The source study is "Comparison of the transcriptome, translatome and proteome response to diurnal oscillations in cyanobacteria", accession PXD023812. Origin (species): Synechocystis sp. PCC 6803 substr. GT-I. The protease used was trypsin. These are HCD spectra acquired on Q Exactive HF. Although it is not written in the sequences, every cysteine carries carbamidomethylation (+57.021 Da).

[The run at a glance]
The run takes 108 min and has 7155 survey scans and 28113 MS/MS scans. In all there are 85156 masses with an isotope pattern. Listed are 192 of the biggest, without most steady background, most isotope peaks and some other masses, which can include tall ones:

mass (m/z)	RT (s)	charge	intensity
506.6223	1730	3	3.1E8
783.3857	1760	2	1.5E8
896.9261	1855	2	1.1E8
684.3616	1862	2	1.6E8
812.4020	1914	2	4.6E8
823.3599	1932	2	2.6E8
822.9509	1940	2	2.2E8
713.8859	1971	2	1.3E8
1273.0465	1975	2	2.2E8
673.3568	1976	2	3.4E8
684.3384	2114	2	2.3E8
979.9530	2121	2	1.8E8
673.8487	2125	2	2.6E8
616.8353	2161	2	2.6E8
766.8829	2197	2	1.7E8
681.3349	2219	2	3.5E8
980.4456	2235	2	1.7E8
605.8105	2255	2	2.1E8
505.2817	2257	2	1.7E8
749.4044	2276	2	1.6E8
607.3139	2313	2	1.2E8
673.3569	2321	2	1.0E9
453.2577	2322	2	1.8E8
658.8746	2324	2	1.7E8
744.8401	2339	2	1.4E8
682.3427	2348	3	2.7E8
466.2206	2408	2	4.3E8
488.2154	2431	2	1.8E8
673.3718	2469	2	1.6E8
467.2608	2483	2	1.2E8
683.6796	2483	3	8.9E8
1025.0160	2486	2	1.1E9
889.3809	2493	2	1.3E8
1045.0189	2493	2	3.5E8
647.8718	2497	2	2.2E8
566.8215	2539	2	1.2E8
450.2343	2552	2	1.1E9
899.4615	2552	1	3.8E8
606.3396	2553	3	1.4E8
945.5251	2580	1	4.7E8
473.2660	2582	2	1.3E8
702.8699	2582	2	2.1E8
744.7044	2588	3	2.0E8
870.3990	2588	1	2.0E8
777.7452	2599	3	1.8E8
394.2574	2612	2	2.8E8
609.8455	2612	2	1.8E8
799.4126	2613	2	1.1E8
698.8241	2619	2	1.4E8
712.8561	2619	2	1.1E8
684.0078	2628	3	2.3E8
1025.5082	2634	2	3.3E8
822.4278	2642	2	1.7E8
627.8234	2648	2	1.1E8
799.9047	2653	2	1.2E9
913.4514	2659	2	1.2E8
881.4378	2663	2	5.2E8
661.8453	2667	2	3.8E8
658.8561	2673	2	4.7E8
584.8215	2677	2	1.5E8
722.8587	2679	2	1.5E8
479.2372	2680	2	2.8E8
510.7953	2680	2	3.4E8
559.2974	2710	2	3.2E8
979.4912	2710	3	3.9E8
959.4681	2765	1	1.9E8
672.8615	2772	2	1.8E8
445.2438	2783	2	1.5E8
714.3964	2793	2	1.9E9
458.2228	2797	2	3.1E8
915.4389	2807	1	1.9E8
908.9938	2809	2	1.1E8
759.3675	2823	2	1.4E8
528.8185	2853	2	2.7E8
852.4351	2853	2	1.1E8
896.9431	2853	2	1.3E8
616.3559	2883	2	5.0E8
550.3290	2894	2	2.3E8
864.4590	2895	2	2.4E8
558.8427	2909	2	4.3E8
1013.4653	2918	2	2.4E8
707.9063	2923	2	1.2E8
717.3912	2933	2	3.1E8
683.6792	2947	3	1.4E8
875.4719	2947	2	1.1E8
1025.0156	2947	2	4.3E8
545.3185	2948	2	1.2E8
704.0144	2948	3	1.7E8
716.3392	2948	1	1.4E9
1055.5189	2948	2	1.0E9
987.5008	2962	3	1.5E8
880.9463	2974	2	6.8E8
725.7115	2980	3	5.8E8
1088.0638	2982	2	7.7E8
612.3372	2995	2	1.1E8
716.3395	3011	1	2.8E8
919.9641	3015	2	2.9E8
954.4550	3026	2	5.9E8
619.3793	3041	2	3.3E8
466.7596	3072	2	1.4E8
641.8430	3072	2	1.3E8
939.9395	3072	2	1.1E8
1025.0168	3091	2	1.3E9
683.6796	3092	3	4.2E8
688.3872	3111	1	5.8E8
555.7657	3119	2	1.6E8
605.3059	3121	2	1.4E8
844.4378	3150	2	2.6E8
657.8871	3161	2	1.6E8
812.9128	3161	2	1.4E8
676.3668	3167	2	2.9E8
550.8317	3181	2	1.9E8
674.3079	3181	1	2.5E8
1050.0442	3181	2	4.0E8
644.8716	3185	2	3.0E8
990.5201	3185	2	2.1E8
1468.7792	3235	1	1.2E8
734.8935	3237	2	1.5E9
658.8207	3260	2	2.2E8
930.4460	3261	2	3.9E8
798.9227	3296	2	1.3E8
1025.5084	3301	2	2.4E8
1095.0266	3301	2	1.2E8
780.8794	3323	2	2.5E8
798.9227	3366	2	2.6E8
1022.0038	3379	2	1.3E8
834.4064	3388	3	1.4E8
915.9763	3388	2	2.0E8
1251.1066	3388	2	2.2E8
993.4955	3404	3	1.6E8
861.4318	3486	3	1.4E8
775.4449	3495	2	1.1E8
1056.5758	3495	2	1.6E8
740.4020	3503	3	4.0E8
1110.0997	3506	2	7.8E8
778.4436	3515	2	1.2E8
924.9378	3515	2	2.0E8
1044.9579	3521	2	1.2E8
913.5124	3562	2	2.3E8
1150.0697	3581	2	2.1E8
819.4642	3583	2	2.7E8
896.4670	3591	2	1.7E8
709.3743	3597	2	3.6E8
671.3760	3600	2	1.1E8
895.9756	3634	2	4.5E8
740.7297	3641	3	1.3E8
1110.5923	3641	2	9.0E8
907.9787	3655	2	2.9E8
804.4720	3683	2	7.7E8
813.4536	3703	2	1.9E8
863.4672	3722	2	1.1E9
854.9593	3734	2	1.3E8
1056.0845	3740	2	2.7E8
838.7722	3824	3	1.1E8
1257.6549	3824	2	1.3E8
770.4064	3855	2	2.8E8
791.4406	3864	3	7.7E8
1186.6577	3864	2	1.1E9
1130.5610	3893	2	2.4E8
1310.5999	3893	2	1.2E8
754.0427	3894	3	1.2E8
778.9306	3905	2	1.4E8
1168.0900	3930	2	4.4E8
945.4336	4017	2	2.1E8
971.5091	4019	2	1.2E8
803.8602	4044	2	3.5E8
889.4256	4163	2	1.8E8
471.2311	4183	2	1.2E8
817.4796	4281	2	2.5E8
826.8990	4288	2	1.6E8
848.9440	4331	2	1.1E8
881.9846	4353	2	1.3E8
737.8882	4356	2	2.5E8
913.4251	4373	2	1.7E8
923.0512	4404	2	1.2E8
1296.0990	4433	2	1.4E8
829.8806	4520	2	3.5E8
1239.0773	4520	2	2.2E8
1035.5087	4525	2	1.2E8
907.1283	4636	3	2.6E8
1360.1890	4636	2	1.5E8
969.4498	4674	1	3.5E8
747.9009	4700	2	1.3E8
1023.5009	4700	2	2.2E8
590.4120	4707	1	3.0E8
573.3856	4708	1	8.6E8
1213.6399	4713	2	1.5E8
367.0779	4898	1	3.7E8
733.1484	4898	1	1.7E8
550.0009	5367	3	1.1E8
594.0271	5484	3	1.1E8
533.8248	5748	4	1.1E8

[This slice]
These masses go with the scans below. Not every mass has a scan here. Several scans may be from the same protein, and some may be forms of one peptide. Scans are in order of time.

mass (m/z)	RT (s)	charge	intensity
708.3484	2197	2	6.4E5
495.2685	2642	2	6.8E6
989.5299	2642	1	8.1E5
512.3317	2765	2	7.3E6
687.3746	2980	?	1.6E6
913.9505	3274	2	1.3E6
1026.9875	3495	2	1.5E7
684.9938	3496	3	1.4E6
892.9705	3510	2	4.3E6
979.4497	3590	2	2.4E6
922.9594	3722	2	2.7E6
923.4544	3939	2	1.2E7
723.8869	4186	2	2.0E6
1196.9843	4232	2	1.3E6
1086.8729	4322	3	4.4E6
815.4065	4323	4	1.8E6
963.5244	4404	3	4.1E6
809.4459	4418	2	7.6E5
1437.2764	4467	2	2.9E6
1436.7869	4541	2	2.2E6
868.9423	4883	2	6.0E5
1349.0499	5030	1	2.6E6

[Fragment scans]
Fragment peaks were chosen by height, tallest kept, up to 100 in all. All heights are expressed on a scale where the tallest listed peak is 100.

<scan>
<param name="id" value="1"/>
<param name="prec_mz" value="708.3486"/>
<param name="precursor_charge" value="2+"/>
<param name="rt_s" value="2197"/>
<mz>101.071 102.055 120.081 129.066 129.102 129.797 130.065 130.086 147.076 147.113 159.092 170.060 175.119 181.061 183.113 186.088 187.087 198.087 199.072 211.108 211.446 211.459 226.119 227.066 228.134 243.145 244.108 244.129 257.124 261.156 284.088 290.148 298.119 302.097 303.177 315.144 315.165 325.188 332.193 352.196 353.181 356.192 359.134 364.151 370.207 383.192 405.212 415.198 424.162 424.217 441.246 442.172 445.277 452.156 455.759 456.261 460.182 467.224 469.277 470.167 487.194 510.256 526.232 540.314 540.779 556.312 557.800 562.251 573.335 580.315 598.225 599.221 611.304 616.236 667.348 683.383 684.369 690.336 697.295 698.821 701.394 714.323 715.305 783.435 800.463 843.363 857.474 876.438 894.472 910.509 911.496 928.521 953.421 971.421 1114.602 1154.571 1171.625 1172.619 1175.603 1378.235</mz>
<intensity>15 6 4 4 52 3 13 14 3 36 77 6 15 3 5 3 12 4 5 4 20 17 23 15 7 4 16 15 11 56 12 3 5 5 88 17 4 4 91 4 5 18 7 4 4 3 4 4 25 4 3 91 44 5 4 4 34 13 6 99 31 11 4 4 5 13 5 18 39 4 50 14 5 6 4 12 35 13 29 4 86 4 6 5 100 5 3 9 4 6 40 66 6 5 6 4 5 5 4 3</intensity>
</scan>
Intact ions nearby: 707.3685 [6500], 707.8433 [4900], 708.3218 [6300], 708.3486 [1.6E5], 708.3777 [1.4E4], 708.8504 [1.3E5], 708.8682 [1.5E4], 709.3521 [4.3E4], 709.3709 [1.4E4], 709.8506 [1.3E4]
Hits: {"EN[Deamidated]GWQVQQIANK": "98%"}
Peaks accounted for:
| m/z | ion |
|---|---|
| 147.11 | y_1 |
| 261.16 | y_2 |
| 332.19 | y_3 |
| 445.28 | y_4 |
| 573.34 | y_5 |
| 701.39 | y_6 |
| 800.46 | y_7 |
| 928.52 | y_8 |
| 1114.60 | y_9 |
| 557.80 | y_9²⁺ |
| 1171.63 | y_10 |
| 302.10 | b_3 |
| 616.24 | b_5 |
| 715.31 | b_6 |
| 843.36 | b_7 |
| 971.42 | b_8 |
| 129.10 | y_1-H2O |
| 130.09 | y_1-NH3 |
| 243.15 | y_2-H2O |
| 244.13 | y_2-NH3 |
| 315.17 | y_3-NH3 |
| 556.31 | y_5-NH3 |
| 684.37 | y_6-NH3 |
| 783.44 | y_7-NH3 |
| 911.50 | y_8-NH3 |
| 227.07 | b_2-H2O |
| 284.09 | b_3-H2O |
| 470.17 | b_4-H2O |
| 598.23 | b_5-H2O |
| 697.30 | b_6-H2O |
| 102.06 | a_1 |
| 186.09 | internal-AN |
| 228.13 | internal-QV |
| 244.11 | internal-GW |
| 257.12 | internal-QQ |
| 315.14 | internal-WQ |
| 356.19 | internal-QVQ |
| 359.13 | internal-N[Deamidated]GW |
| 370.21 | internal-QQI |
| 441.25 | internal-QQIA |
| 469.28 | internal-VQQI |
| 487.19 | internal-N[Deamidated]GWQ |
| 101.07 | immonium Q |
| 159.09 | immonium W |
| 1172.62 | y_10 isotope |

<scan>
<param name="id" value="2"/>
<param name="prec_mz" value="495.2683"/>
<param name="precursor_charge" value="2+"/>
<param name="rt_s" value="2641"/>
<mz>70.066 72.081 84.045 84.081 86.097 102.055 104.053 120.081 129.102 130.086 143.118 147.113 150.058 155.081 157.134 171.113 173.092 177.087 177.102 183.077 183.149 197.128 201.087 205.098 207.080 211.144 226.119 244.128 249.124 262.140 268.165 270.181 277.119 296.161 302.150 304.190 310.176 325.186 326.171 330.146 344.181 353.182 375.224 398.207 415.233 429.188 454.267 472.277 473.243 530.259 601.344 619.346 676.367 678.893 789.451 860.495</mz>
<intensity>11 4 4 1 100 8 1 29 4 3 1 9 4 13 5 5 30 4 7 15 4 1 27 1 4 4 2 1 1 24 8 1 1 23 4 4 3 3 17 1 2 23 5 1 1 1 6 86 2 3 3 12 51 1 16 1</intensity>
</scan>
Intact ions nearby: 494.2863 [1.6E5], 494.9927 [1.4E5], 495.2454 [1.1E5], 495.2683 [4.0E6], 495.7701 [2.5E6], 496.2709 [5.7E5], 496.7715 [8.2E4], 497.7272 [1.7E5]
Hits: {"EALGFPLDK": "99%"}
Peaks accounted for:
| m/z | ion |
|---|---|
| 147.11 | y_1 |
| 262.14 | y_2 |
| 375.22 | y_3 |
| 472.28 | y_4 |
| 619.35 | y_5 |
| 310.18 | y_5²⁺ |
| 676.37 | y_6 |
| 789.45 | y_7 |
| 860.50 | y_8 |
| 201.09 | b_2 |
| 129.10 | y_1-H2O |
| 130.09 | y_1-NH3 |
| 244.13 | y_2-H2O |
| 454.27 | y_4-H2O |
| 183.08 | b_2-H2O |
| 296.16 | b_3-H2O |
| 353.18 | b_4-H2O |
| 102.06 | a_1 |
| 173.09 | a_2 |
| 143.12 | internal-LG-CO |
| 171.11 | internal-LG |
| 177.10 | internal-GF-CO |
| 183.15 | internal-PL-CO |
| 205.10 | internal-GF |
| 211.14 | internal-PL |
| 302.15 | internal-GFP |
| 326.17 | internal-PLD |
| 415.23 | internal-LGFP |
| 473.24 | internal-FPLD |
| 70.07 | immonium P |
| 84.05 | immonium E-H2O |
| 84.08 | immonium K-NH3 |
| 86.10 | immonium L/I |
| 120.08 | immonium F |

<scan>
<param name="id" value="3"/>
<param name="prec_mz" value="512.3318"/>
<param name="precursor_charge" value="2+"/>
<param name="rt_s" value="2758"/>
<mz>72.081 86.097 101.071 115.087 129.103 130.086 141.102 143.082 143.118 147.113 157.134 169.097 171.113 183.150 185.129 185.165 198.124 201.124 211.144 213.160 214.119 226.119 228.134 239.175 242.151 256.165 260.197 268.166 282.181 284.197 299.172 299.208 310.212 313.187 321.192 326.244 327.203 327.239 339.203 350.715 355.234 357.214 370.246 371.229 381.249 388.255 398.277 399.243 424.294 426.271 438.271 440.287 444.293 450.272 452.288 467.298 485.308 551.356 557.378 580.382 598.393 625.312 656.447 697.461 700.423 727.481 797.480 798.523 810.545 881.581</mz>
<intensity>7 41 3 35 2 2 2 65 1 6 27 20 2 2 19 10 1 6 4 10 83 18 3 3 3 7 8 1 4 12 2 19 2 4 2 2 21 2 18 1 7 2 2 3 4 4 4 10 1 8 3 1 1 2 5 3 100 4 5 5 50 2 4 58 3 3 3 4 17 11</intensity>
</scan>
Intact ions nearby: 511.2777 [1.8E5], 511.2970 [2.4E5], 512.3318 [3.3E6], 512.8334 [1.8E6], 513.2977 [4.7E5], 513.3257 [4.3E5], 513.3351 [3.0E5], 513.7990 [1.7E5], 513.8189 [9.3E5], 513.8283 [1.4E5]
Hits: {"AAALVLPQLK": "99%"}
Peaks accounted for:
| m/z | ion |
|---|---|
| 147.11 | y_1 |
| 260.20 | y_2 |
| 388.26 | y_3 |
| 485.31 | y_4 |
| 598.39 | y_5 |
| 697.46 | y_6 |
| 810.55 | y_7 |
| 881.58 | y_8 |
| 143.08 | b_2 |
| 214.12 | b_3 |
| 327.20 | b_4 |
| 426.27 | b_5 |
| 129.10 | y_1-H2O |
| 130.09 | y_1-NH3 |
| 370.25 | y_3-H2O |
| 371.23 | y_3-NH3 |
| 467.30 | y_4-H2O |
| 115.09 | a_2 |
| 299.21 | a_4 |
| 398.28 | a_5 |
| 157.13 | internal-AL-CO |
| 183.15 | internal-LP-CO |
| 185.13 | internal-AL |
| 185.17 | internal-LV-CO |
| 198.12 | internal-PQ-CO |
| 211.14 | internal-LP |
| 213.16 | internal-LV |
| 226.12 | internal-PQ |
| 242.15 | internal-QL |
| 256.17 | internal-AAL |
| 284.20 | internal-ALV |
| 310.21 | internal-VLP |
| 326.24 | internal-LVL |
| 339.20 | internal-LPQ |
| 355.23 | internal-AALV |
| 438.27 | internal-VLPQ |
| 452.29 | internal-LPQL |
| 72.08 | immonium V |
| 86.10 | immonium L/I |
| 101.07 | immonium Q |

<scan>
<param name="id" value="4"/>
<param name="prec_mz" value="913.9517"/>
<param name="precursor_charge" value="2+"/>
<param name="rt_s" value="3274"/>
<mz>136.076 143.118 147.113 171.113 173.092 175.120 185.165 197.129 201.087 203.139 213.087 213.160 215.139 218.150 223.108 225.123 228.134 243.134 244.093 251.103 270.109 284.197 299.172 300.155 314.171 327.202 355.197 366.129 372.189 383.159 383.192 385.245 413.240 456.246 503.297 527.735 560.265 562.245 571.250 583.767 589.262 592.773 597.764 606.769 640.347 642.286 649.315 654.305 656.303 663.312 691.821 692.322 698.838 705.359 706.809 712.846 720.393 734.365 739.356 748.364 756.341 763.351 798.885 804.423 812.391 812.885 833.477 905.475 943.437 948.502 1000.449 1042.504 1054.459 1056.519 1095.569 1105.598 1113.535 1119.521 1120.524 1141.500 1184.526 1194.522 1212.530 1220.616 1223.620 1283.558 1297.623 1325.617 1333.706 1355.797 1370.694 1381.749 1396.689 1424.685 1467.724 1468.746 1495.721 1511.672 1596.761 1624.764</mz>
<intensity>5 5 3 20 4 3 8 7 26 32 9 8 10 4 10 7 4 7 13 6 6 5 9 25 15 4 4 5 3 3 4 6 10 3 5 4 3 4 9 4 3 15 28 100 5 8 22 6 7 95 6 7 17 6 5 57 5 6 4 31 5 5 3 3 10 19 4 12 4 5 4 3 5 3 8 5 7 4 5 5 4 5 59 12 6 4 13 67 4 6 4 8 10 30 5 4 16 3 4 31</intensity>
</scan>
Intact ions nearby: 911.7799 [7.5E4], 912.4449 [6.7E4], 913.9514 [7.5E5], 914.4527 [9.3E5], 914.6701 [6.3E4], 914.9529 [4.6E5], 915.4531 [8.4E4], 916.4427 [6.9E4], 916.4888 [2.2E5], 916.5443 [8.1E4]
Hits: {"SYDQLDSITVSDWVAK": "90%"}
Peaks accounted for:
| m/z | ion |
|---|---|
| 147.11 | y_1 |
| 218.15 | y_2 |
| 503.30 | y_4 |
| 705.36 | y_6 |
| 804.42 | y_7 |
| 905.48 | y_8 |
| 1105.60 | y_10 |
| 1220.62 | y_11 |
| 1333.71 | y_12 |
| 251.10 | b_2 |
| 366.13 | b_3 |
| 589.26 | b_5-H2O |
| 223.11 | a_2 |
| 136.08 | immonium Y |

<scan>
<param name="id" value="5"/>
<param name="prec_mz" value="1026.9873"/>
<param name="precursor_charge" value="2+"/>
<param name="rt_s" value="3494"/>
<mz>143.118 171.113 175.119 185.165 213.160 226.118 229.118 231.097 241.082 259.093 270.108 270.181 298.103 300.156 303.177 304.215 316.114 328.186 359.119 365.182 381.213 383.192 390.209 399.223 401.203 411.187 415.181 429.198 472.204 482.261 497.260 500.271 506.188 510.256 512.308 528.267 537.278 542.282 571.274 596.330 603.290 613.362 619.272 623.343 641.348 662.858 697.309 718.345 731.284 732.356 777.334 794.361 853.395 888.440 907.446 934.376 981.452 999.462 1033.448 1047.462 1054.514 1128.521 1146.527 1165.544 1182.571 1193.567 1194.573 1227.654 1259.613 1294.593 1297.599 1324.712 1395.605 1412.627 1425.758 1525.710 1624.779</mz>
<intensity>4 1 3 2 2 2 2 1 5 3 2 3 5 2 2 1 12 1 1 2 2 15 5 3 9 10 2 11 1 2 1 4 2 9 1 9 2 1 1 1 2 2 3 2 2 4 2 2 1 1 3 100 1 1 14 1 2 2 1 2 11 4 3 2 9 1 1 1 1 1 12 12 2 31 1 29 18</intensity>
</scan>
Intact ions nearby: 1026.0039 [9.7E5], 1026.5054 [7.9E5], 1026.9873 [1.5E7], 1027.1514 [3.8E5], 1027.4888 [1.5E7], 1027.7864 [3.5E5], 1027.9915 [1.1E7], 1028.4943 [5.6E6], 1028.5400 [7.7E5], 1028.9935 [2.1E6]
Hits: {"EEGIVIDDQFIPCFSQR": "99%"}
Peaks accounted for:
| m/z | ion |
|---|---|
| 175.12 | y_1 |
| 303.18 | y_2 |
| 390.21 | y_3 |
| 537.28 | y_4 |
| 697.31 | y_5 |
| 794.36 | y_6 |
| 907.45 | y_7 |
| 1054.51 | y_8 |
| 1182.57 | y_9 |
| 1297.60 | y_10 |
| 1412.63 | y_11 |
| 1525.71 | y_12 |
| 1624.78 | y_13 |
| 259.09 | b_2 |
| 316.11 | b_3 |
| 429.20 | b_4 |
| 528.27 | b_5 |
| 641.35 | b_6 |
| 999.46 | b_9 |
| 1146.53 | b_10 |
| 1259.61 | b_11 |
| 777.33 | y_6-NH3 |
| 1165.54 | y_9-NH3 |
| 1395.61 | y_11-NH3 |
| 241.08 | b_2-H2O |
| 298.10 | b_3-H2O |
| 411.19 | b_4-H2O |
| 510.26 | b_5-H2O |
| 623.34 | b_6-H2O |
| 853.40 | b_8-H2O |
| 981.45 | b_9-H2O |
| 1128.52 | b_10-H2O |
| 231.10 | a_2 |
| 401.20 | a_4 |
| 500.27 | a_5 |
| 143.12 | internal-GI-CO |
| 171.11 | internal-GI |
| 185.17 | internal-IV-CO |
| 213.16 | internal-IV |
| 229.12 | internal-ID |
| 270.18 | internal-GIV |
| 300.16 | internal-EGI |
| 328.19 | internal-VID |
| 359.12 | internal-DDQ |
| 399.22 | internal-EGIV |
| 472.20 | internal-IDDQ |
| 506.19 | internal-DDQF |

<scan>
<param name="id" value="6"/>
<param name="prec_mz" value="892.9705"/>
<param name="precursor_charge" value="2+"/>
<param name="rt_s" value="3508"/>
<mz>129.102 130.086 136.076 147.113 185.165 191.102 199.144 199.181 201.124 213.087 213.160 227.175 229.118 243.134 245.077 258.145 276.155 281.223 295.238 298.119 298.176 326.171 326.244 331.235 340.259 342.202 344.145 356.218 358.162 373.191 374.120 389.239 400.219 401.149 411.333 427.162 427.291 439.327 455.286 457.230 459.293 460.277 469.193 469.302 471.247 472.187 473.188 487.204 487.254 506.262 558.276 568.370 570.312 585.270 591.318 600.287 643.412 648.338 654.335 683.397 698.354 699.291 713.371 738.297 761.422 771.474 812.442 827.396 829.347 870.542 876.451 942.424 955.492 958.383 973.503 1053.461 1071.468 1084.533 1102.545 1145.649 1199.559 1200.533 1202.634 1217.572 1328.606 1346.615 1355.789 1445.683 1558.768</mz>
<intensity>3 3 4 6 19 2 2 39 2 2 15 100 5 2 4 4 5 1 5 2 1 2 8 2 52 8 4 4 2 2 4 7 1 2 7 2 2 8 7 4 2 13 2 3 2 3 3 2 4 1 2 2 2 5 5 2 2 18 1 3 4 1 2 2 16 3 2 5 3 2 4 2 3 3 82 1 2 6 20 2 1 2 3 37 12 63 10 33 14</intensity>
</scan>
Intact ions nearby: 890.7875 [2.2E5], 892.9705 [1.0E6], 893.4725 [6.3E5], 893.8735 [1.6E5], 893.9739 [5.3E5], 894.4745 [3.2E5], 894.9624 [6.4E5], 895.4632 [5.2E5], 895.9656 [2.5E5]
Hits: {"LLLVEDEPDLGMALEK": "99%"}
Peaks accounted for:
| m/z | ion |
|---|---|
| 147.11 | y_1 |
| 276.16 | y_2 |
| 389.24 | y_3 |
| 460.28 | y_4 |
| 591.32 | y_5 |
| 648.34 | y_6 |
| 761.42 | y_7 |
| 876.45 | y_8 |
| 973.50 | y_9 |
| 487.25 | y_9²⁺ |
| 1102.55 | y_10 |
| 1217.57 | y_11 |
| 1346.62 | y_12 |
| 1445.68 | y_13 |
| 1558.77 | y_14 |
| 227.18 | b_2 |
| 340.26 | b_3 |
| 439.33 | b_4 |
| 568.37 | b_5 |
| 683.40 | b_6 |
| 812.44 | b_7 |
| 129.10 | y_1-H2O |
| 130.09 | y_1-NH3 |
| 258.15 | y_2-H2O |
| 955.49 | y_9-H2O |
| 1084.53 | y_10-H2O |
| 1199.56 | y_11-H2O |
| 600.29 | y_11-H2O²⁺ |
| 1328.61 | y_12-H2O |
| 199.18 | a_2 |
| 411.33 | a_4 |
| 185.17 | internal-LV-CO |
| 201.12 | internal-VE-CO |
| 213.09 | internal-PD |
| 213.16 | internal-LV |
| 229.12 | internal-VE |
| 243.13 | internal-LE |
| 245.08 | internal-ED |
| 326.17 | internal-PDL |
| 326.24 | internal-LLV |
| 342.20 | internal-LVE |
| 344.15 | internal-VED |
| 373.19 | internal-LGMA |
| 374.12 | internal-EDE |
| 455.29 | internal-LLVE |
| 457.23 | internal-LVED |
| 473.19 | internal-VEDE |
| 585.27 | internal-PDLGMA |

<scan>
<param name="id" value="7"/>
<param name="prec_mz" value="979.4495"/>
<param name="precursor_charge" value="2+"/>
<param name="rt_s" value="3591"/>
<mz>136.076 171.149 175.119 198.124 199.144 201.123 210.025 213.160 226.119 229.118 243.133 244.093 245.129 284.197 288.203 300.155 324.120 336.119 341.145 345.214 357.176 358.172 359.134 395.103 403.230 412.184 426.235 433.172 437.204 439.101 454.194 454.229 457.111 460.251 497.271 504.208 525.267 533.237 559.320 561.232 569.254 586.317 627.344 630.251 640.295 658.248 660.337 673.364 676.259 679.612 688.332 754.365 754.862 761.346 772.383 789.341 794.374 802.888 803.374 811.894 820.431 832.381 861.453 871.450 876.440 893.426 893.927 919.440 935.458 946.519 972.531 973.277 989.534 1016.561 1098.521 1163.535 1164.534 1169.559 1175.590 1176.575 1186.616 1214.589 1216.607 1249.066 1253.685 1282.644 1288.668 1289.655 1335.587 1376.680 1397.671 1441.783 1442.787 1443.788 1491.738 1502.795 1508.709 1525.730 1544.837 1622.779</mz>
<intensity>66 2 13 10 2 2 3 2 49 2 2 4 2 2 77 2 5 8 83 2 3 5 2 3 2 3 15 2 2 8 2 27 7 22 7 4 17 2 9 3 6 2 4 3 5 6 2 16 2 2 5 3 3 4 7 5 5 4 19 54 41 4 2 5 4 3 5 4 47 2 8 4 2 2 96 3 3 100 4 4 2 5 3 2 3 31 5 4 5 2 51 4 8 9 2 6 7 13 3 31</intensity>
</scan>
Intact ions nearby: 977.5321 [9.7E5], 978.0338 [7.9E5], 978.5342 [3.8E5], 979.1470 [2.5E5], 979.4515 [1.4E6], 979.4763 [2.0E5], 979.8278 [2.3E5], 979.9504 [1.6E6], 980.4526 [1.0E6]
Hits: {"DGYPQDLAYDFNVGDLR": "99%"}
Peaks accounted for:
| m/z | ion |
|---|---|
| 175.12 | y_1 |
| 288.20 | y_2 |
| 403.23 | y_3 |
| 460.25 | y_4 |
| 559.32 | y_5 |
| 673.36 | y_6 |
| 820.43 | y_7 |
| 935.46 | y_8 |
| 1098.52 | y_9 |
| 1169.56 | y_10 |
| 1282.64 | y_11 |
| 1397.67 | y_12 |
| 1525.73 | y_13 |
| 1622.78 | y_14 |
| 811.89 | y_14²⁺ |
| 893.43 | y_15²⁺ |
| 336.12 | b_3 |
| 433.17 | b_4 |
| 561.23 | b_5 |
| 676.26 | b_6 |
| 789.34 | b_7 |
| 1508.71 | y_13-NH3 |
| 754.37 | y_13-H2O²⁺ |
| 754.86 | y_13-NH3²⁺ |
| 802.89 | y_14-H2O²⁺ |
| 803.37 | y_14-NH3²⁺ |
| 658.25 | b_6-H2O |
| 533.24 | a_5 |
| 761.35 | a_7 |
| 198.12 | internal-PQ-CO |
| 201.12 | internal-DL-CO |
| 226.12 | internal-PQ |
| 229.12 | internal-DL |
| 244.09 | internal-QD |
| 300.16 | internal-DLA |
| 341.15 | internal-PQD |
| 357.18 | internal-QDL |
| 454.23 | internal-PQDL |
| 504.21 | internal-YPQD |
| 525.27 | internal-PQDLA |
| 688.33 | internal-PQDLAY |
| 136.08 | immonium Y |
| 893.93 | y_15²⁺ isotope |

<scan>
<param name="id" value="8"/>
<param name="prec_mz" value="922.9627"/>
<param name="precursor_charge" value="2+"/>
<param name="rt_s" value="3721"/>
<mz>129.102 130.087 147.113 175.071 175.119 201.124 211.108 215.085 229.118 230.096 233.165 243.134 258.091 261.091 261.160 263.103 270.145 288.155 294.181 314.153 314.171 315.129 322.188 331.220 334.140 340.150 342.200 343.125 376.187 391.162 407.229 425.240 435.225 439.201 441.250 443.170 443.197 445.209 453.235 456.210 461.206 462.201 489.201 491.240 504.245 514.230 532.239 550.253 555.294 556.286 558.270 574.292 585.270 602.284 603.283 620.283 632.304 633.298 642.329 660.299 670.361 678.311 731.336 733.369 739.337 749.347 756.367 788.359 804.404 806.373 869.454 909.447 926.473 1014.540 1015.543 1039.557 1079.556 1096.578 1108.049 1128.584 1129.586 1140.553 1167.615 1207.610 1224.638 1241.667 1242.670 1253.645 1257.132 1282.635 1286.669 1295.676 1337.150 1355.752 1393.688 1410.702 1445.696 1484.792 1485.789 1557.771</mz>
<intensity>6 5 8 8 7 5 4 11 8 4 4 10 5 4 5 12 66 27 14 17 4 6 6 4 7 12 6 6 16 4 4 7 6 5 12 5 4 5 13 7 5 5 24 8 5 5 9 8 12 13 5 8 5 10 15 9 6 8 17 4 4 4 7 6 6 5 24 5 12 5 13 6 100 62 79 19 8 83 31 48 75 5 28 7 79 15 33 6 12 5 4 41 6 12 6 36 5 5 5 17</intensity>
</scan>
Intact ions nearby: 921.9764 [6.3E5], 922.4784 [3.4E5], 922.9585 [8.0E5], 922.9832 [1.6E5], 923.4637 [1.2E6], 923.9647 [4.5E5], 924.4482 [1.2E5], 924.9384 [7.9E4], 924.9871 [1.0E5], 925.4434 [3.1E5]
Hits: {"SSIFDAGAGIGLNSNFFK": "99%"}
Peaks accounted for:
| m/z | ion |
|---|---|
| 147.11 | y_1 |
| 294.18 | y_2 |
| 441.25 | y_3 |
| 555.29 | y_4 |
| 642.33 | y_5 |
| 756.37 | y_6 |
| 869.45 | y_7 |
| 926.47 | y_8 |
| 1039.56 | y_9 |
| 1096.58 | y_10 |
| 1167.62 | y_11 |
| 1224.64 | y_12 |
| 1295.68 | y_13 |
| 1410.70 | y_14 |
| 1557.77 | y_15 |
| 175.07 | b_2 |
| 288.16 | b_3 |
| 435.23 | b_4 |
| 550.25 | b_5 |
| 678.31 | b_7 |
| 749.35 | b_8 |
| 806.37 | b_9 |
| 129.10 | y_1-H2O |
| 130.09 | y_1-NH3 |
| 739.34 | y_6-NH3 |
| 909.45 | y_8-NH3 |
| 1079.56 | y_10-NH3 |
| 1207.61 | y_12-NH3 |
| 1393.69 | y_14-NH3 |
| 270.15 | b_3-H2O |
| 532.24 | b_5-H2O |
| 603.28 | b_6-H2O |
| 660.30 | b_7-H2O |
| 731.34 | b_8-H2O |
| 788.36 | b_9-H2O |
| 407.23 | a_4 |
| 201.12 | internal-SI |
| 233.17 | internal-IF-CO |
| 261.16 | internal-IF |
| 263.10 | internal-FD |
| 315.13 | internal-DAGA |
| 334.14 | internal-FDA |
| 376.19 | internal-IFD |
| 391.16 | internal-FDAG |

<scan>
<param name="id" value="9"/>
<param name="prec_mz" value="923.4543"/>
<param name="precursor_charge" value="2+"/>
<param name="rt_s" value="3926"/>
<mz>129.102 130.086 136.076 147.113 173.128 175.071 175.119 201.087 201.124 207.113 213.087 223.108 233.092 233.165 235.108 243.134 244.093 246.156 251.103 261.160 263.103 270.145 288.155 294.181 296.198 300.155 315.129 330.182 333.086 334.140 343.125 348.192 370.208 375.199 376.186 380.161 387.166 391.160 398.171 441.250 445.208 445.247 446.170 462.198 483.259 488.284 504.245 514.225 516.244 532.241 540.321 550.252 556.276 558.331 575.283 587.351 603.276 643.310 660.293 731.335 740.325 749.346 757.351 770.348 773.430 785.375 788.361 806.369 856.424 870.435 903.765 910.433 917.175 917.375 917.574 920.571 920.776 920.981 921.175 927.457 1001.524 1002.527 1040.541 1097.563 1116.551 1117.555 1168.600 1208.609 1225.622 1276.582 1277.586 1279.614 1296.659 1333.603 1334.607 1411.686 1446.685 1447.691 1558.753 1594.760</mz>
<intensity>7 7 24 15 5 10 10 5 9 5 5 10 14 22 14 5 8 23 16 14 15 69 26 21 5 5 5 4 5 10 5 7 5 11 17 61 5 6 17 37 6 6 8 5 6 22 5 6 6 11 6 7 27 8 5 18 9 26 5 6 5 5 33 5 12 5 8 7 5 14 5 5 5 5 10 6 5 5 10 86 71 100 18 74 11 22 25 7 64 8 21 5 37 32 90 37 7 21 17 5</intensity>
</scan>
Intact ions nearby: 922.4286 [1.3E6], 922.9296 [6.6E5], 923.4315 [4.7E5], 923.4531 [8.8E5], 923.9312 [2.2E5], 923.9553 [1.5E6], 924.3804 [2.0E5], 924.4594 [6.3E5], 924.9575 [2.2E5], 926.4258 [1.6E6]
Compared with scan 8, the neutral mass is about 0.98 Da heavier. Recurring here: scan 8's b_2, b_3, b_5, b_8, b_9, y_1, y_2 and y_3. Moved by the same mass: scan 8's y_4 to 556.28, y_5 to 643.31, y_6 to 757.35, y_7 to 870.44, y_8 to 927.46.
Hits: {"SSIFDAGAGIGLNSN[Deamidated]FFK": "99%"}
Peaks accounted for:
| m/z | ion |
|---|---|
| 147.11 | y_1 |
| 294.18 | y_2 |
| 441.25 | y_3 |
| 556.28 | y_4 |
| 643.31 | y_5 |
| 757.35 | y_6 |
| 870.44 | y_7 |
| 927.46 | y_8 |
| 1040.54 | y_9 |
| 1097.56 | y_10 |
| 1168.60 | y_11 |
| 1225.62 | y_12 |
| 1296.66 | y_13 |
| 1411.69 | y_14 |
| 1558.75 | y_15 |
| 175.07 | b_2 |
| 288.16 | b_3 |
| 550.25 | b_5 |
| 749.35 | b_8 |
| 806.37 | b_9 |
| 129.10 | y_1-H2O |
| 130.09 | y_1-NH3 |
| 740.33 | y_6-NH3 |
| 910.43 | y_8-NH3 |
| 270.15 | b_3-H2O |
| 532.24 | b_5-H2O |
| 603.28 | b_6-H2O |
| 660.29 | b_7-H2O |
| 731.34 | b_8-H2O |
| 788.36 | b_9-H2O |
| 173.13 | internal-SI-CO |
| 201.12 | internal-SI |
| 233.17 | internal-IF-CO |
| 235.11 | internal-FD-CO |
| 244.09 | internal-DAG |
| 261.16 | internal-IF |
| 263.10 | internal-FD |
| 315.13 | internal-DAGA |
| 330.18 | internal-SIF-H2O |
| 334.14 | internal-FDA |
| 348.19 | internal-SIF |
| 376.19 | internal-IFD |
| 391.16 | internal-FDAG |

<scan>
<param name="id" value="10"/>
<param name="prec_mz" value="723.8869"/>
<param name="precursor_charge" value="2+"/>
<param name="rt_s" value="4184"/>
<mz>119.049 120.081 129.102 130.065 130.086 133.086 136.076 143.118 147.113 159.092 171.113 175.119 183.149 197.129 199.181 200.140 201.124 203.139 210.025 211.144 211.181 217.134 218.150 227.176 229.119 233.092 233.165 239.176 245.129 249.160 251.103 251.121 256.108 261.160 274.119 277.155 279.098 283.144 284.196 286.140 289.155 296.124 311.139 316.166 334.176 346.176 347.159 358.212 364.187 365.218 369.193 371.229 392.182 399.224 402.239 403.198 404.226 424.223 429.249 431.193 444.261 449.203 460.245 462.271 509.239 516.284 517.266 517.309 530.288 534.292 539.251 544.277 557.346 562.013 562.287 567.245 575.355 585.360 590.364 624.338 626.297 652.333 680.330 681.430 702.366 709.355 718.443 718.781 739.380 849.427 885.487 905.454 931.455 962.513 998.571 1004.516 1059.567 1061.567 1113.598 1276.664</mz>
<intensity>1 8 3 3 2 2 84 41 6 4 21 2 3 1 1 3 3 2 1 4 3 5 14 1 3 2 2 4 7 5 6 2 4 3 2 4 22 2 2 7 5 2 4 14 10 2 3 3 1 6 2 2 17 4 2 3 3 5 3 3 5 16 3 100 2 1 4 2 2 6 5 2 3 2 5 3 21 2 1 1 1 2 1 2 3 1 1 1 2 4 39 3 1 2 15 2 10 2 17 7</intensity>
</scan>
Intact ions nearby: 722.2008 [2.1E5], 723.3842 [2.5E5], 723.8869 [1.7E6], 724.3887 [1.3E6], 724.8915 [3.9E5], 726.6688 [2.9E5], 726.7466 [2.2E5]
Hits: {"GLYDLYFLPFAK": "99%"}
Peaks accounted for:
| m/z | ion |
|---|---|
| 147.11 | y_1 |
| 218.15 | y_2 |
| 365.22 | y_3 |
| 462.27 | y_4 |
| 575.36 | y_5 |
| 885.49 | y_7 |
| 998.57 | y_8 |
| 1113.60 | y_9 |
| 1276.66 | y_10 |
| 171.11 | b_2 |
| 334.18 | b_3 |
| 449.20 | b_4 |
| 562.29 | b_5 |
| 129.10 | y_1-H2O |
| 130.09 | y_1-NH3 |
| 200.14 | y_2-H2O |
| 201.12 | y_2-NH3 |
| 444.26 | y_4-H2O |
| 316.17 | b_3-H2O |
| 431.19 | b_4-H2O |
| 544.28 | b_5-H2O |
| 143.12 | a_2 |
| 534.29 | a_5 |
| 183.15 | internal-LP-CO |
| 211.14 | internal-LP |
| 217.13 | internal-PF-CO |
| 229.12 | internal-DL |
| 233.17 | internal-FL-CO |
| 245.13 | internal-PF |
| 249.16 | internal-LY-CO |
| 251.10 | internal-YD-CO |
| 261.16 | internal-FL |
| 277.16 | internal-LY |
| 279.10 | internal-YD |
| 283.14 | internal-YF-CO |
| 311.14 | internal-YF |
| 358.21 | internal-FLP |
| 392.18 | internal-LYD |
| 424.22 | internal-LYF |
| 429.25 | internal-LPFA |
| 539.25 | internal-DLYF |
| 120.08 | immonium F |
| 136.08 | immonium Y |

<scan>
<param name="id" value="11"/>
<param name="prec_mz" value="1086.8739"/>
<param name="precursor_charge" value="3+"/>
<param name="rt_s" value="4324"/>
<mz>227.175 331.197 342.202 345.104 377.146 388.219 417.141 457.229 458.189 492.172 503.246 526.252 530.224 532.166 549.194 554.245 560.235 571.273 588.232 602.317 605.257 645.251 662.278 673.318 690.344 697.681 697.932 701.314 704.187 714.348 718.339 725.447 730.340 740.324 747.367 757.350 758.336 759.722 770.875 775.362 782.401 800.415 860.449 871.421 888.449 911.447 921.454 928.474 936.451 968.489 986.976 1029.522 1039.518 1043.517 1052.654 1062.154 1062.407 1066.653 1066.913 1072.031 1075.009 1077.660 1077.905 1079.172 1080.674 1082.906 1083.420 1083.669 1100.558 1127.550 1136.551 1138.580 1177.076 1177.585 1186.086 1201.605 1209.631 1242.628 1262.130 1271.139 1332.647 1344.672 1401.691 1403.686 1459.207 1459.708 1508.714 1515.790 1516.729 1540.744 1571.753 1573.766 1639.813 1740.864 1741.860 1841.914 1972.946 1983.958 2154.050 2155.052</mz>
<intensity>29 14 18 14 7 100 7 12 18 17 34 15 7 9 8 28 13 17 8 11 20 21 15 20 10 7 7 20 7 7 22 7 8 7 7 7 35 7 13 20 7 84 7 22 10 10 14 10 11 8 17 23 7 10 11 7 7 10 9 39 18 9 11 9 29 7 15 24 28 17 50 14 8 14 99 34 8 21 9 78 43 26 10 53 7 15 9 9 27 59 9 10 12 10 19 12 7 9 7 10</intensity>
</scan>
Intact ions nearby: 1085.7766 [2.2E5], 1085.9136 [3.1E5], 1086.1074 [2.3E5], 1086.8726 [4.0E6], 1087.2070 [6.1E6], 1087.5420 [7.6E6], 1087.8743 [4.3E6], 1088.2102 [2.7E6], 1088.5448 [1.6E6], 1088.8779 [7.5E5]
Hits: {"ILDDNFGIVEGLMTTVHAMTATQPTVDGPSK": "99%"}
Peaks accounted for:
| m/z | ion |
|---|---|
| 331.20 | y_3 |
| 388.22 | y_4 |
| 503.25 | y_5 |
| 602.32 | y_6 |
| 800.42 | y_8 |
| 928.47 | y_9 |
| 1029.52 | y_10 |
| 1100.56 | y_11 |
| 1201.61 | y_12 |
| 1332.65 | y_13 |
| 1403.69 | y_14 |
| 1540.74 | y_15 |
| 770.88 | y_15²⁺ |
| 1639.81 | y_16 |
| 1740.86 | y_17 |
| 1841.91 | y_18 |
| 921.45 | y_18²⁺ |
| 1972.95 | y_19 |
| 986.98 | y_19²⁺ |
| 1043.52 | y_20²⁺ |
| 1072.03 | y_21²⁺ |
| 1136.55 | y_22²⁺ |
| 1186.09 | y_23²⁺ |
| 1242.63 | y_24²⁺ |
| 1271.14 | y_25²⁺ |
| 1344.67 | y_26²⁺ |
| 1401.69 | y_27²⁺ |
| 1459.21 | y_28²⁺ |
| 1516.73 | y_29²⁺ |
| 227.18 | b_2 |
| 342.20 | b_3 |
| 457.23 | b_4 |
| 571.27 | b_5 |
| 718.34 | b_6 |
| 775.36 | b_7 |
| 888.45 | b_8 |
| 782.40 | y_8-H2O |
| 911.45 | y_9-NH3 |
| 1127.55 | y_22-H2O²⁺ |
| 1177.08 | y_23-H2O²⁺ |
| 1262.13 | y_25-H2O²⁺ |
| 554.25 | b_5-NH3 |
| 701.31 | b_6-NH3 |
| 757.35 | b_7-H2O |
| 758.34 | b_7-NH3 |
| 871.42 | b_8-NH3 |
| 690.34 | a_6 |
| 747.37 | a_7 |
| 860.45 | a_8 |
| 345.10 | internal-DDN |
| 377.15 | internal-DNF |
| 458.19 | internal-LDDN |
| 492.17 | internal-DDNF |
| 1177.59 | y_23-H2O²⁺ isotope |
| 1459.71 | y_28²⁺ isotope |
| 1741.86 | y_17 isotope |

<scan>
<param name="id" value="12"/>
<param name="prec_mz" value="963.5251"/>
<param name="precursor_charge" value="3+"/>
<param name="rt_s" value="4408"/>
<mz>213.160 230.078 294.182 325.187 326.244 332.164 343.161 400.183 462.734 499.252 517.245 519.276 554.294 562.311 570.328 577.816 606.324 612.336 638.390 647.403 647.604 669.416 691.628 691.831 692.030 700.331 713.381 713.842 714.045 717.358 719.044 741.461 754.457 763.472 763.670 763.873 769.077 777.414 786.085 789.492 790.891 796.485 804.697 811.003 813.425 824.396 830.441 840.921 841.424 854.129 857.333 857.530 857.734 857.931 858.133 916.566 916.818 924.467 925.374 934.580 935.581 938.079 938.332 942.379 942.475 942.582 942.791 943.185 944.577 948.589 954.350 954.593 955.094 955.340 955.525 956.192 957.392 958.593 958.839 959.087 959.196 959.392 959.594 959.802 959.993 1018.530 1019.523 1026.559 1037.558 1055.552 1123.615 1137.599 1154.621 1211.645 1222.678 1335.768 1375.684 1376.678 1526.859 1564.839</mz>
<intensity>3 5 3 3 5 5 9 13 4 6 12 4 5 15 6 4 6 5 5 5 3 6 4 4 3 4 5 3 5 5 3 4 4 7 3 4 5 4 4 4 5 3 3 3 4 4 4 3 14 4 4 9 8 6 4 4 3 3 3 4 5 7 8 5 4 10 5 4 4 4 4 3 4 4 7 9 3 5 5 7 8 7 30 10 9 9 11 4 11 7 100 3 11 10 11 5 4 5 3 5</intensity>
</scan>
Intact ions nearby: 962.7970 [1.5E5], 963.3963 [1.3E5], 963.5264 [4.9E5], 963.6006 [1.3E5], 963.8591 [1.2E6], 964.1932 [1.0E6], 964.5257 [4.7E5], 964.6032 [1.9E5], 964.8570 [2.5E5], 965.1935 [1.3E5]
Hits: {"IAM[Oxidation]ANPQVTLVGINDLVPASNLAYLFK": "99%"}
Peaks accounted for:
| m/z | ion |
|---|---|
| 294.18 | y_2 |
| 570.33 | y_4 |
| 754.46 | y_6 |
| 955.53 | y_8 |
| 1026.56 | y_9 |
| 1123.62 | y_10 |
| 562.31 | y_10²⁺ |
| 1222.68 | y_11 |
| 1335.77 | y_12 |
| 1564.84 | y_14 |
| 332.16 | b_3 |
| 517.25 | b_5 |
| 841.42 | b_8 |
| 942.48 | b_9 |
| 1055.55 | b_10 |
| 1154.62 | b_11 |
| 1211.65 | b_12 |
| 824.40 | b_8-NH3 |
| 924.47 | b_9-H2O |
| 1137.60 | b_11-NH3 |
| 813.43 | a_8 |
| 325.19 | internal-PQV |
| 343.16 | internal-IND |
| 400.18 | internal-GIND |
| 554.29 | internal-PASNLA |
| 638.39 | internal-PQVTLV |

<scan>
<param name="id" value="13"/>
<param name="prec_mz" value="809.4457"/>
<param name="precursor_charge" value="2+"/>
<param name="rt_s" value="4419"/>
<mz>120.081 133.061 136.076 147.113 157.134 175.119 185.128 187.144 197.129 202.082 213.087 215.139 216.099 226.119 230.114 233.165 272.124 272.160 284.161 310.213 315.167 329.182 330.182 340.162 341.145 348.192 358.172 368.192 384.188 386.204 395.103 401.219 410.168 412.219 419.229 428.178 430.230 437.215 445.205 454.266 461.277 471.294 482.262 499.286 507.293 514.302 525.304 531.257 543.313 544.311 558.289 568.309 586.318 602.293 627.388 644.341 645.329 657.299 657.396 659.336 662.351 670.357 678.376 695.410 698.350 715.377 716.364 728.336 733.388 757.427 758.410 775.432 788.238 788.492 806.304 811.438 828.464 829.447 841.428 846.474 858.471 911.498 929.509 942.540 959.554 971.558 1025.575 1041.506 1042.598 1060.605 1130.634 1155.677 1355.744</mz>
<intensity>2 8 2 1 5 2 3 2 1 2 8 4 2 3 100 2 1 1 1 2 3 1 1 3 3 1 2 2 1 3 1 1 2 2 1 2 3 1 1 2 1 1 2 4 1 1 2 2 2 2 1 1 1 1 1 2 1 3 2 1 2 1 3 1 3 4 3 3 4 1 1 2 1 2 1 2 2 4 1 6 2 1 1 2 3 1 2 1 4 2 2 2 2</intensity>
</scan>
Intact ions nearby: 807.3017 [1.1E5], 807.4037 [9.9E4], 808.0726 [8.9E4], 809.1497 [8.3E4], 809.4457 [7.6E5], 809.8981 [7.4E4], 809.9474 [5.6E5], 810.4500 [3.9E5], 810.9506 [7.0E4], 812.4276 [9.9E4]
Hits: {"AISNLSFLLTLSQPN": "99%"}
Peaks accounted for:
| m/z | ion |
|---|---|
| 133.06 | y_1 |
| 230.11 | y_2 |
| 358.17 | y_3 |
| 445.21 | y_4 |
| 558.29 | y_5 |
| 659.34 | y_6 |
| 185.13 | b_2 |
| 272.16 | b_3 |
| 386.20 | b_4 |
| 499.29 | b_5 |
| 586.32 | b_6 |
| 733.39 | b_7 |
| 846.47 | b_8 |
| 959.55 | b_9 |
| 1060.61 | b_10 |
| 213.09 | y_2-NH3 |
| 340.16 | y_3-H2O |
| 341.15 | y_3-NH3 |
| 428.18 | y_4-NH3 |
| 368.19 | b_4-H2O |
| 482.26 | b_5-NH3 |
| 568.31 | b_6-H2O |
| 715.38 | b_7-H2O |
| 716.36 | b_7-NH3 |
| 828.46 | b_8-H2O |
| 829.45 | b_8-NH3 |
| 1042.60 | b_10-H2O |
| 1155.68 | b_11-H2O |
| 157.13 | a_2 |
| 471.29 | a_5 |
| 187.14 | internal-LT-CO |
| 197.13 | internal-LT-H2O |
| 202.08 | internal-SN |
| 215.14 | internal-LT |
| 216.10 | internal-SQ |
| 226.12 | internal-QP |
| 315.17 | internal-ISN |
| 329.18 | internal-LSQ |
| 330.18 | internal-LSF-H2O |
| 348.19 | internal-LSF |
| 430.23 | internal-TLSQ |
| 461.28 | internal-LSFL |
| 120.08 | immonium F |

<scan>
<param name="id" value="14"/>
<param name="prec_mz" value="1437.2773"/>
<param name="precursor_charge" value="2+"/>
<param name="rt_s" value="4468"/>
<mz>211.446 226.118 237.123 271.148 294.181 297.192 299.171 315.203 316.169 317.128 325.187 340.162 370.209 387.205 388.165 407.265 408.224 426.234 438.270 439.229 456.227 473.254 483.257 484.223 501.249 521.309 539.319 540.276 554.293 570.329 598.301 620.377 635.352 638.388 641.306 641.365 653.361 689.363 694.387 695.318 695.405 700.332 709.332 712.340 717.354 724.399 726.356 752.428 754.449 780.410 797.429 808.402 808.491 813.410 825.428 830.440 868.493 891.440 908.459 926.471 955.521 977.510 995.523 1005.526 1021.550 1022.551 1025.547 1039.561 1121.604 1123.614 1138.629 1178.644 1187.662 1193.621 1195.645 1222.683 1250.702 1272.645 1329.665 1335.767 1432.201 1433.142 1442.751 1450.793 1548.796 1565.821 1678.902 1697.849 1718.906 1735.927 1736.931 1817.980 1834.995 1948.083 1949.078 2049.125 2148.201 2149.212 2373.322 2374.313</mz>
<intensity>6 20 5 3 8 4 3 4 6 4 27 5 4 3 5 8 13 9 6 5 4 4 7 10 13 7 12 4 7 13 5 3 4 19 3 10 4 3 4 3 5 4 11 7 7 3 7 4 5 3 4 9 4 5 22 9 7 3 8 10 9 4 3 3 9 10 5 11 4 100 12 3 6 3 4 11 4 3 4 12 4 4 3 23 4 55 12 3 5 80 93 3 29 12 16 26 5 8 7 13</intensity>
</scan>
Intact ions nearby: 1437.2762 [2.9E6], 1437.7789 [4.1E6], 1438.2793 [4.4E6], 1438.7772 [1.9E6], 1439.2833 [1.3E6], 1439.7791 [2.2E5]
Relative to scan 12, the neutral mass is about 15.01 Da lighter. The peaks in common include scan 12's y_2, y_4, y_6, y_8, y_10, y_11 and y_12.
Hits: {"IAMANPQVTLVGIN[Deamidated]DLVPASNLAYLFK": "99%"}
Peaks accounted for:
| m/z | ion |
|---|---|
| 294.18 | y_2 |
| 407.27 | y_3 |
| 570.33 | y_4 |
| 641.37 | y_5 |
| 754.45 | y_6 |
| 868.49 | y_7 |
| 955.52 | y_8 |
| 1123.61 | y_10 |
| 1222.68 | y_11 |
| 1335.77 | y_12 |
| 1450.79 | y_13 |
| 1565.82 | y_14 |
| 1678.90 | y_15 |
| 1735.93 | y_16 |
| 1835.00 | y_17 |
| 1948.08 | y_18 |
| 2049.13 | y_19 |
| 2148.20 | y_20 |
| 2373.32 | y_22 |
| 316.17 | b_3 |
| 387.21 | b_4 |
| 501.25 | b_5 |
| 598.30 | b_6 |
| 726.36 | b_7 |
| 825.43 | b_8 |
| 926.47 | b_9 |
| 1039.56 | b_10 |
| 1138.63 | b_11 |
| 1195.65 | b_12 |
| 1548.80 | y_14-NH3 |
| 1718.91 | y_16-NH3 |
| 1817.98 | y_17-NH3 |
| 484.22 | b_5-NH3 |
| 709.33 | b_7-NH3 |
| 808.40 | b_8-NH3 |
| 908.46 | b_9-H2O |
| 1021.55 | b_10-H2O |
| 1121.60 | b_11-NH3 |
| 473.25 | a_5 |
| 797.43 | a_8 |
| 226.12 | internal-PQ |
| 299.17 | internal-NLA |
| 317.13 | internal-MAN |
| 325.19 | internal-PQV |
| 340.16 | internal-NPQ |
| 388.17 | internal-AMAN |
| 426.23 | internal-PQVT |
| 439.23 | internal-NPQV |
| 483.26 | internal-PASNL |
| 539.32 | internal-PQVTL |
| 554.29 | internal-PASNLA |
| 638.39 | internal-PQVTLV |
| 1022.55 | b_10-H2O isotope |
| 1736.93 | y_16 isotope |
| 1949.08 | y_18 isotope |
| 2149.21 | y_20 isotope |
| 2374.31 | y_22 isotope |

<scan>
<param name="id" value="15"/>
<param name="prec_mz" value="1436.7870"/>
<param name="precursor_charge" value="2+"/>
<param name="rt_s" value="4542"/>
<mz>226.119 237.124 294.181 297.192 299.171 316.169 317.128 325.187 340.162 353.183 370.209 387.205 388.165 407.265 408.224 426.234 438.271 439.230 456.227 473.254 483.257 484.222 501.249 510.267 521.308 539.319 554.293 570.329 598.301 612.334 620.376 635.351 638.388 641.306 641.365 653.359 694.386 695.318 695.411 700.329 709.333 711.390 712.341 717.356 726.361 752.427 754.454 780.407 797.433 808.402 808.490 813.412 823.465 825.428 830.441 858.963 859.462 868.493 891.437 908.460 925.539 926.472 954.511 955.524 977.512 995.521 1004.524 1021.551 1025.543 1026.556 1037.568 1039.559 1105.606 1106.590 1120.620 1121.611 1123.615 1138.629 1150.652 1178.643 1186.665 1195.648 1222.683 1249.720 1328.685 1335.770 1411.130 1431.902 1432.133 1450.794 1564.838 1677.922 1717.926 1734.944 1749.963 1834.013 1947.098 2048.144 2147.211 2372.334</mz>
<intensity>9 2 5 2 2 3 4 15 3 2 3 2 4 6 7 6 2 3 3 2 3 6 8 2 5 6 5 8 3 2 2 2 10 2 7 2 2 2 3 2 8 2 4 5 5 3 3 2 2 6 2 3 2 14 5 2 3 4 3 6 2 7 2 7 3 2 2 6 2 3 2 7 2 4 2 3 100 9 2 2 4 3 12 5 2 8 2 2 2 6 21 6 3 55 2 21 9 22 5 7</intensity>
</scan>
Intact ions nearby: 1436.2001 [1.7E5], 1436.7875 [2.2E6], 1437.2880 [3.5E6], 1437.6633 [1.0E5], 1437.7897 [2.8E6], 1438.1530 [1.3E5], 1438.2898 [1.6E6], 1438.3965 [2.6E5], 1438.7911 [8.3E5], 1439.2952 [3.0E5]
Relative to scan 14, this peptide measures about 0.98 Da lighter. The peaks in common include that scan's y_5, y_6, y_7, y_8, y_10, y_11, y_12 and y_13. Shifted by that mass: scan 14's y_14 to 1564.84, y_15 to 1677.92, y_16 to 1734.94, y_17 to 1834.01, y_18 to 1947.10.
Hits: {"IAMANPQVTLVGINDLVPASNLAYLFK": "99%"}
Peaks accounted for:
| m/z | ion |
|---|---|
| 294.18 | y_2 |
| 407.27 | y_3 |
| 570.33 | y_4 |
| 641.37 | y_5 |
| 754.45 | y_6 |
| 868.49 | y_7 |
| 955.52 | y_8 |
| 1026.56 | y_9 |
| 1123.62 | y_10 |
| 1222.68 | y_11 |
| 1335.77 | y_12 |
| 1450.79 | y_13 |
| 1564.84 | y_14 |
| 1677.92 | y_15 |
| 1734.94 | y_16 |
| 1834.01 | y_17 |
| 1947.10 | y_18 |
| 2048.14 | y_19 |
| 2147.21 | y_20 |
| 2372.33 | y_22 |
| 1186.67 | y_22²⁺ |
| 316.17 | b_3 |
| 387.21 | b_4 |
| 501.25 | b_5 |
| 598.30 | b_6 |
| 726.36 | b_7 |
| 825.43 | b_8 |
| 926.47 | b_9 |
| 1039.56 | b_10 |
| 1138.63 | b_11 |
| 1195.65 | b_12 |
| 1749.96 | b_17 |
| 1105.61 | y_10-H2O |
| 1106.59 | y_10-NH3 |
| 1717.93 | y_16-NH3 |
| 858.96 | y_16-H2O²⁺ |
| 859.46 | y_16-NH3²⁺ |
| 484.22 | b_5-NH3 |
| 709.33 | b_7-NH3 |
| 808.40 | b_8-NH3 |
| 908.46 | b_9-H2O |
| 1021.55 | b_10-H2O |
| 1120.62 | b_11-H2O |
| 1121.61 | b_11-NH3 |
| 473.25 | a_5 |
| 797.43 | a_8 |
| 226.12 | internal-PQ |
| 299.17 | internal-NLA |
| 317.13 | internal-MAN |
| 325.19 | internal-PQV |
| 340.16 | internal-NPQ |
| 388.17 | internal-AMAN |
| 426.23 | internal-PQVT |
| 439.23 | internal-NPQV |
| 483.26 | internal-PASNL |
| 539.32 | internal-PQVTL |
| 554.29 | internal-PASNLA |
| 638.39 | internal-PQVTLV |

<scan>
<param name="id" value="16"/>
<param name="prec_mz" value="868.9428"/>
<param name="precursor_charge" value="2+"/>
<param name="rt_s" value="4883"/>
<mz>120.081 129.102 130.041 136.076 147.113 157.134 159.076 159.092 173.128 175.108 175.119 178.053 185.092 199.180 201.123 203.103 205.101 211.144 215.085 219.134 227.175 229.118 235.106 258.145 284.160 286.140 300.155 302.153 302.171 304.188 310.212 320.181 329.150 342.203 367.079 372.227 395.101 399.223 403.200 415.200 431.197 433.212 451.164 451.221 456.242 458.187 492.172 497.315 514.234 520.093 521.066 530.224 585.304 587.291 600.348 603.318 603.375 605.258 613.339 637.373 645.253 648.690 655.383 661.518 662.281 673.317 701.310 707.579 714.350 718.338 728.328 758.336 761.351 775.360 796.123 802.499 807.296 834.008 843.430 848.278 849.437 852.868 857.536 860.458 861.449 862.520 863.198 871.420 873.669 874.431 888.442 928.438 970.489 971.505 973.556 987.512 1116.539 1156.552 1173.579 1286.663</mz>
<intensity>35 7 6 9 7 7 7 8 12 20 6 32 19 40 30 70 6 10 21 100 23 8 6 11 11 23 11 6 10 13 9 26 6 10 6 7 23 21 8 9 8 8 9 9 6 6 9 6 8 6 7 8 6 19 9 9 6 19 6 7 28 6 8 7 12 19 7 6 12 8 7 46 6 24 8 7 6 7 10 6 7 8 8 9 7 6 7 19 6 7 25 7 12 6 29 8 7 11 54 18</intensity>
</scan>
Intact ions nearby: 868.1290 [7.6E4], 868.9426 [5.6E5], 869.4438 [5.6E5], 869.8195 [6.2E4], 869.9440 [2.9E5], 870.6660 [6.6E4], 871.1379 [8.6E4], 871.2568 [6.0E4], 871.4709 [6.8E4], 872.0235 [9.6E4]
Against scan 11, the neutral mass is about 1521.73 Da lighter. Recurring here: that scan's b_2, b_3, b_6, b_7 and b_8. Moved by the same mass: scan 11's y_17 to 219.13 (y_2 here), y_18 to 320.18 (y_3 here), y_19 to 451.22 (y_4 here).
Hits: {"ILDDNFGIVEGLMTTV": "99%"}
Peaks accounted for:
| m/z | ion |
|---|---|
| 219.13 | y_2 |
| 320.18 | y_3 |
| 451.22 | y_4 |
| 849.44 | y_8 |
| 227.18 | b_2 |
| 342.20 | b_3 |
| 718.34 | b_6 |
| 775.36 | b_7 |
| 888.44 | b_8 |
| 987.51 | b_9 |
| 1173.58 | b_11 |
| 1286.66 | b_12 |
| 201.12 | y_2-H2O |
| 302.17 | y_3-H2O |
| 433.21 | y_4-H2O |
| 603.32 | y_6-H2O |
| 701.31 | b_6-NH3 |
| 758.34 | b_7-NH3 |
| 871.42 | b_8-NH3 |
| 970.49 | b_9-NH3 |
| 1156.55 | b_11-NH3 |
| 199.18 | a_2 |
| 286.14 | internal-VEG |
| 300.16 | internal-EGL |
| 302.15 | internal-GLM |
| 399.22 | internal-GIVE |
| 403.20 | internal-GLMT |
| 431.20 | internal-EGLM |
| 458.19 | internal-LDDN |
| 492.17 | internal-DDNF |
| 120.08 | immonium F |

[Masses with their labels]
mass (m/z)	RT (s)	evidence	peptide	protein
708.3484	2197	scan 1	EN[Deamidated]GWQVQQIANK	Sll5034 protein (Q6ZEU6)
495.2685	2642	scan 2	EALGFPLDK	glyQ
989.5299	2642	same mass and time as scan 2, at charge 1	EALGFPLDK	glyQ
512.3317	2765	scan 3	AAALVLPQLK	gap1
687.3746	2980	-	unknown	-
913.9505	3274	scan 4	SYDQLDSITVSDWVAK	Sll0254 protein (P73872)
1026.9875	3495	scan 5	EEGIVIDDQFIPCFSQR	gap1
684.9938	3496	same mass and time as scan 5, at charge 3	EEGIVIDDQFIPCFSQR	gap1
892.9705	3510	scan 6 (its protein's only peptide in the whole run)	LLLVEDEPDLGMALEK	OmpR subfamily (Q55942) (rests on one peptide)
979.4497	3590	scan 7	DGYPQDLAYDFNVGDLR	Sll5034 protein (Q6ZEU6)
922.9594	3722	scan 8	SSIFDAGAGIGLNSNFFK	gap1
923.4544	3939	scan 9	SSIFDAGAGIGLNSN[Deamidated]FFK	gap1
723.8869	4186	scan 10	GLYDLYFLPFAK	Sll0254 protein (P73872)
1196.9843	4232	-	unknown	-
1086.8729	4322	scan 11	ILDDNFGIVEGLMTTVHAMTATQPTVDGPSK	gap1
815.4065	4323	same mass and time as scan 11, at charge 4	ILDDNFGIVEGLMTTVHAMTATQPTVDGPSK	gap1
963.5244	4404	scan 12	IAM[Oxidation]ANPQVTLVGINDLVPASNLAYLFK	gap1
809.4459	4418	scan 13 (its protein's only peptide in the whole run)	AISNLSFLLTLSQPN	Slr8022 protein (Q6ZE70) (rests on one peptide)
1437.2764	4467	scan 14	IAMANPQVTLVGIN[Deamidated]DLVPASNLAYLFK	gap1
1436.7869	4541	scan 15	IAMANPQVTLVGINDLVPASNLAYLFK	gap1
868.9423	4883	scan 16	ILDDNFGIVEGLMTTV	gap1
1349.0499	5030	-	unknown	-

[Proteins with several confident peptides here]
- Scans 1 and 7: 2 peptides of Sll5034 protein (sll5034, Q6ZEU6). These scans cover residues 91-102 and 171-187 of its 207 residues.
- Scans 3, 5, 8, 9, 11, 12, 14, 15 and 16: 6 peptides of Glyceraldehyde-3-phosphate dehydrogenase 1 (gap1, P49433). These scans cover residues 19-45, 61-77, 164-194, 217-226 and 293-310 of its 339 residues.
- Scans 4 and 10: 2 peptides of Sll0254 protein (sll0254, P73872). These scans cover residues 205-220 and 225-236 of its 650 residues.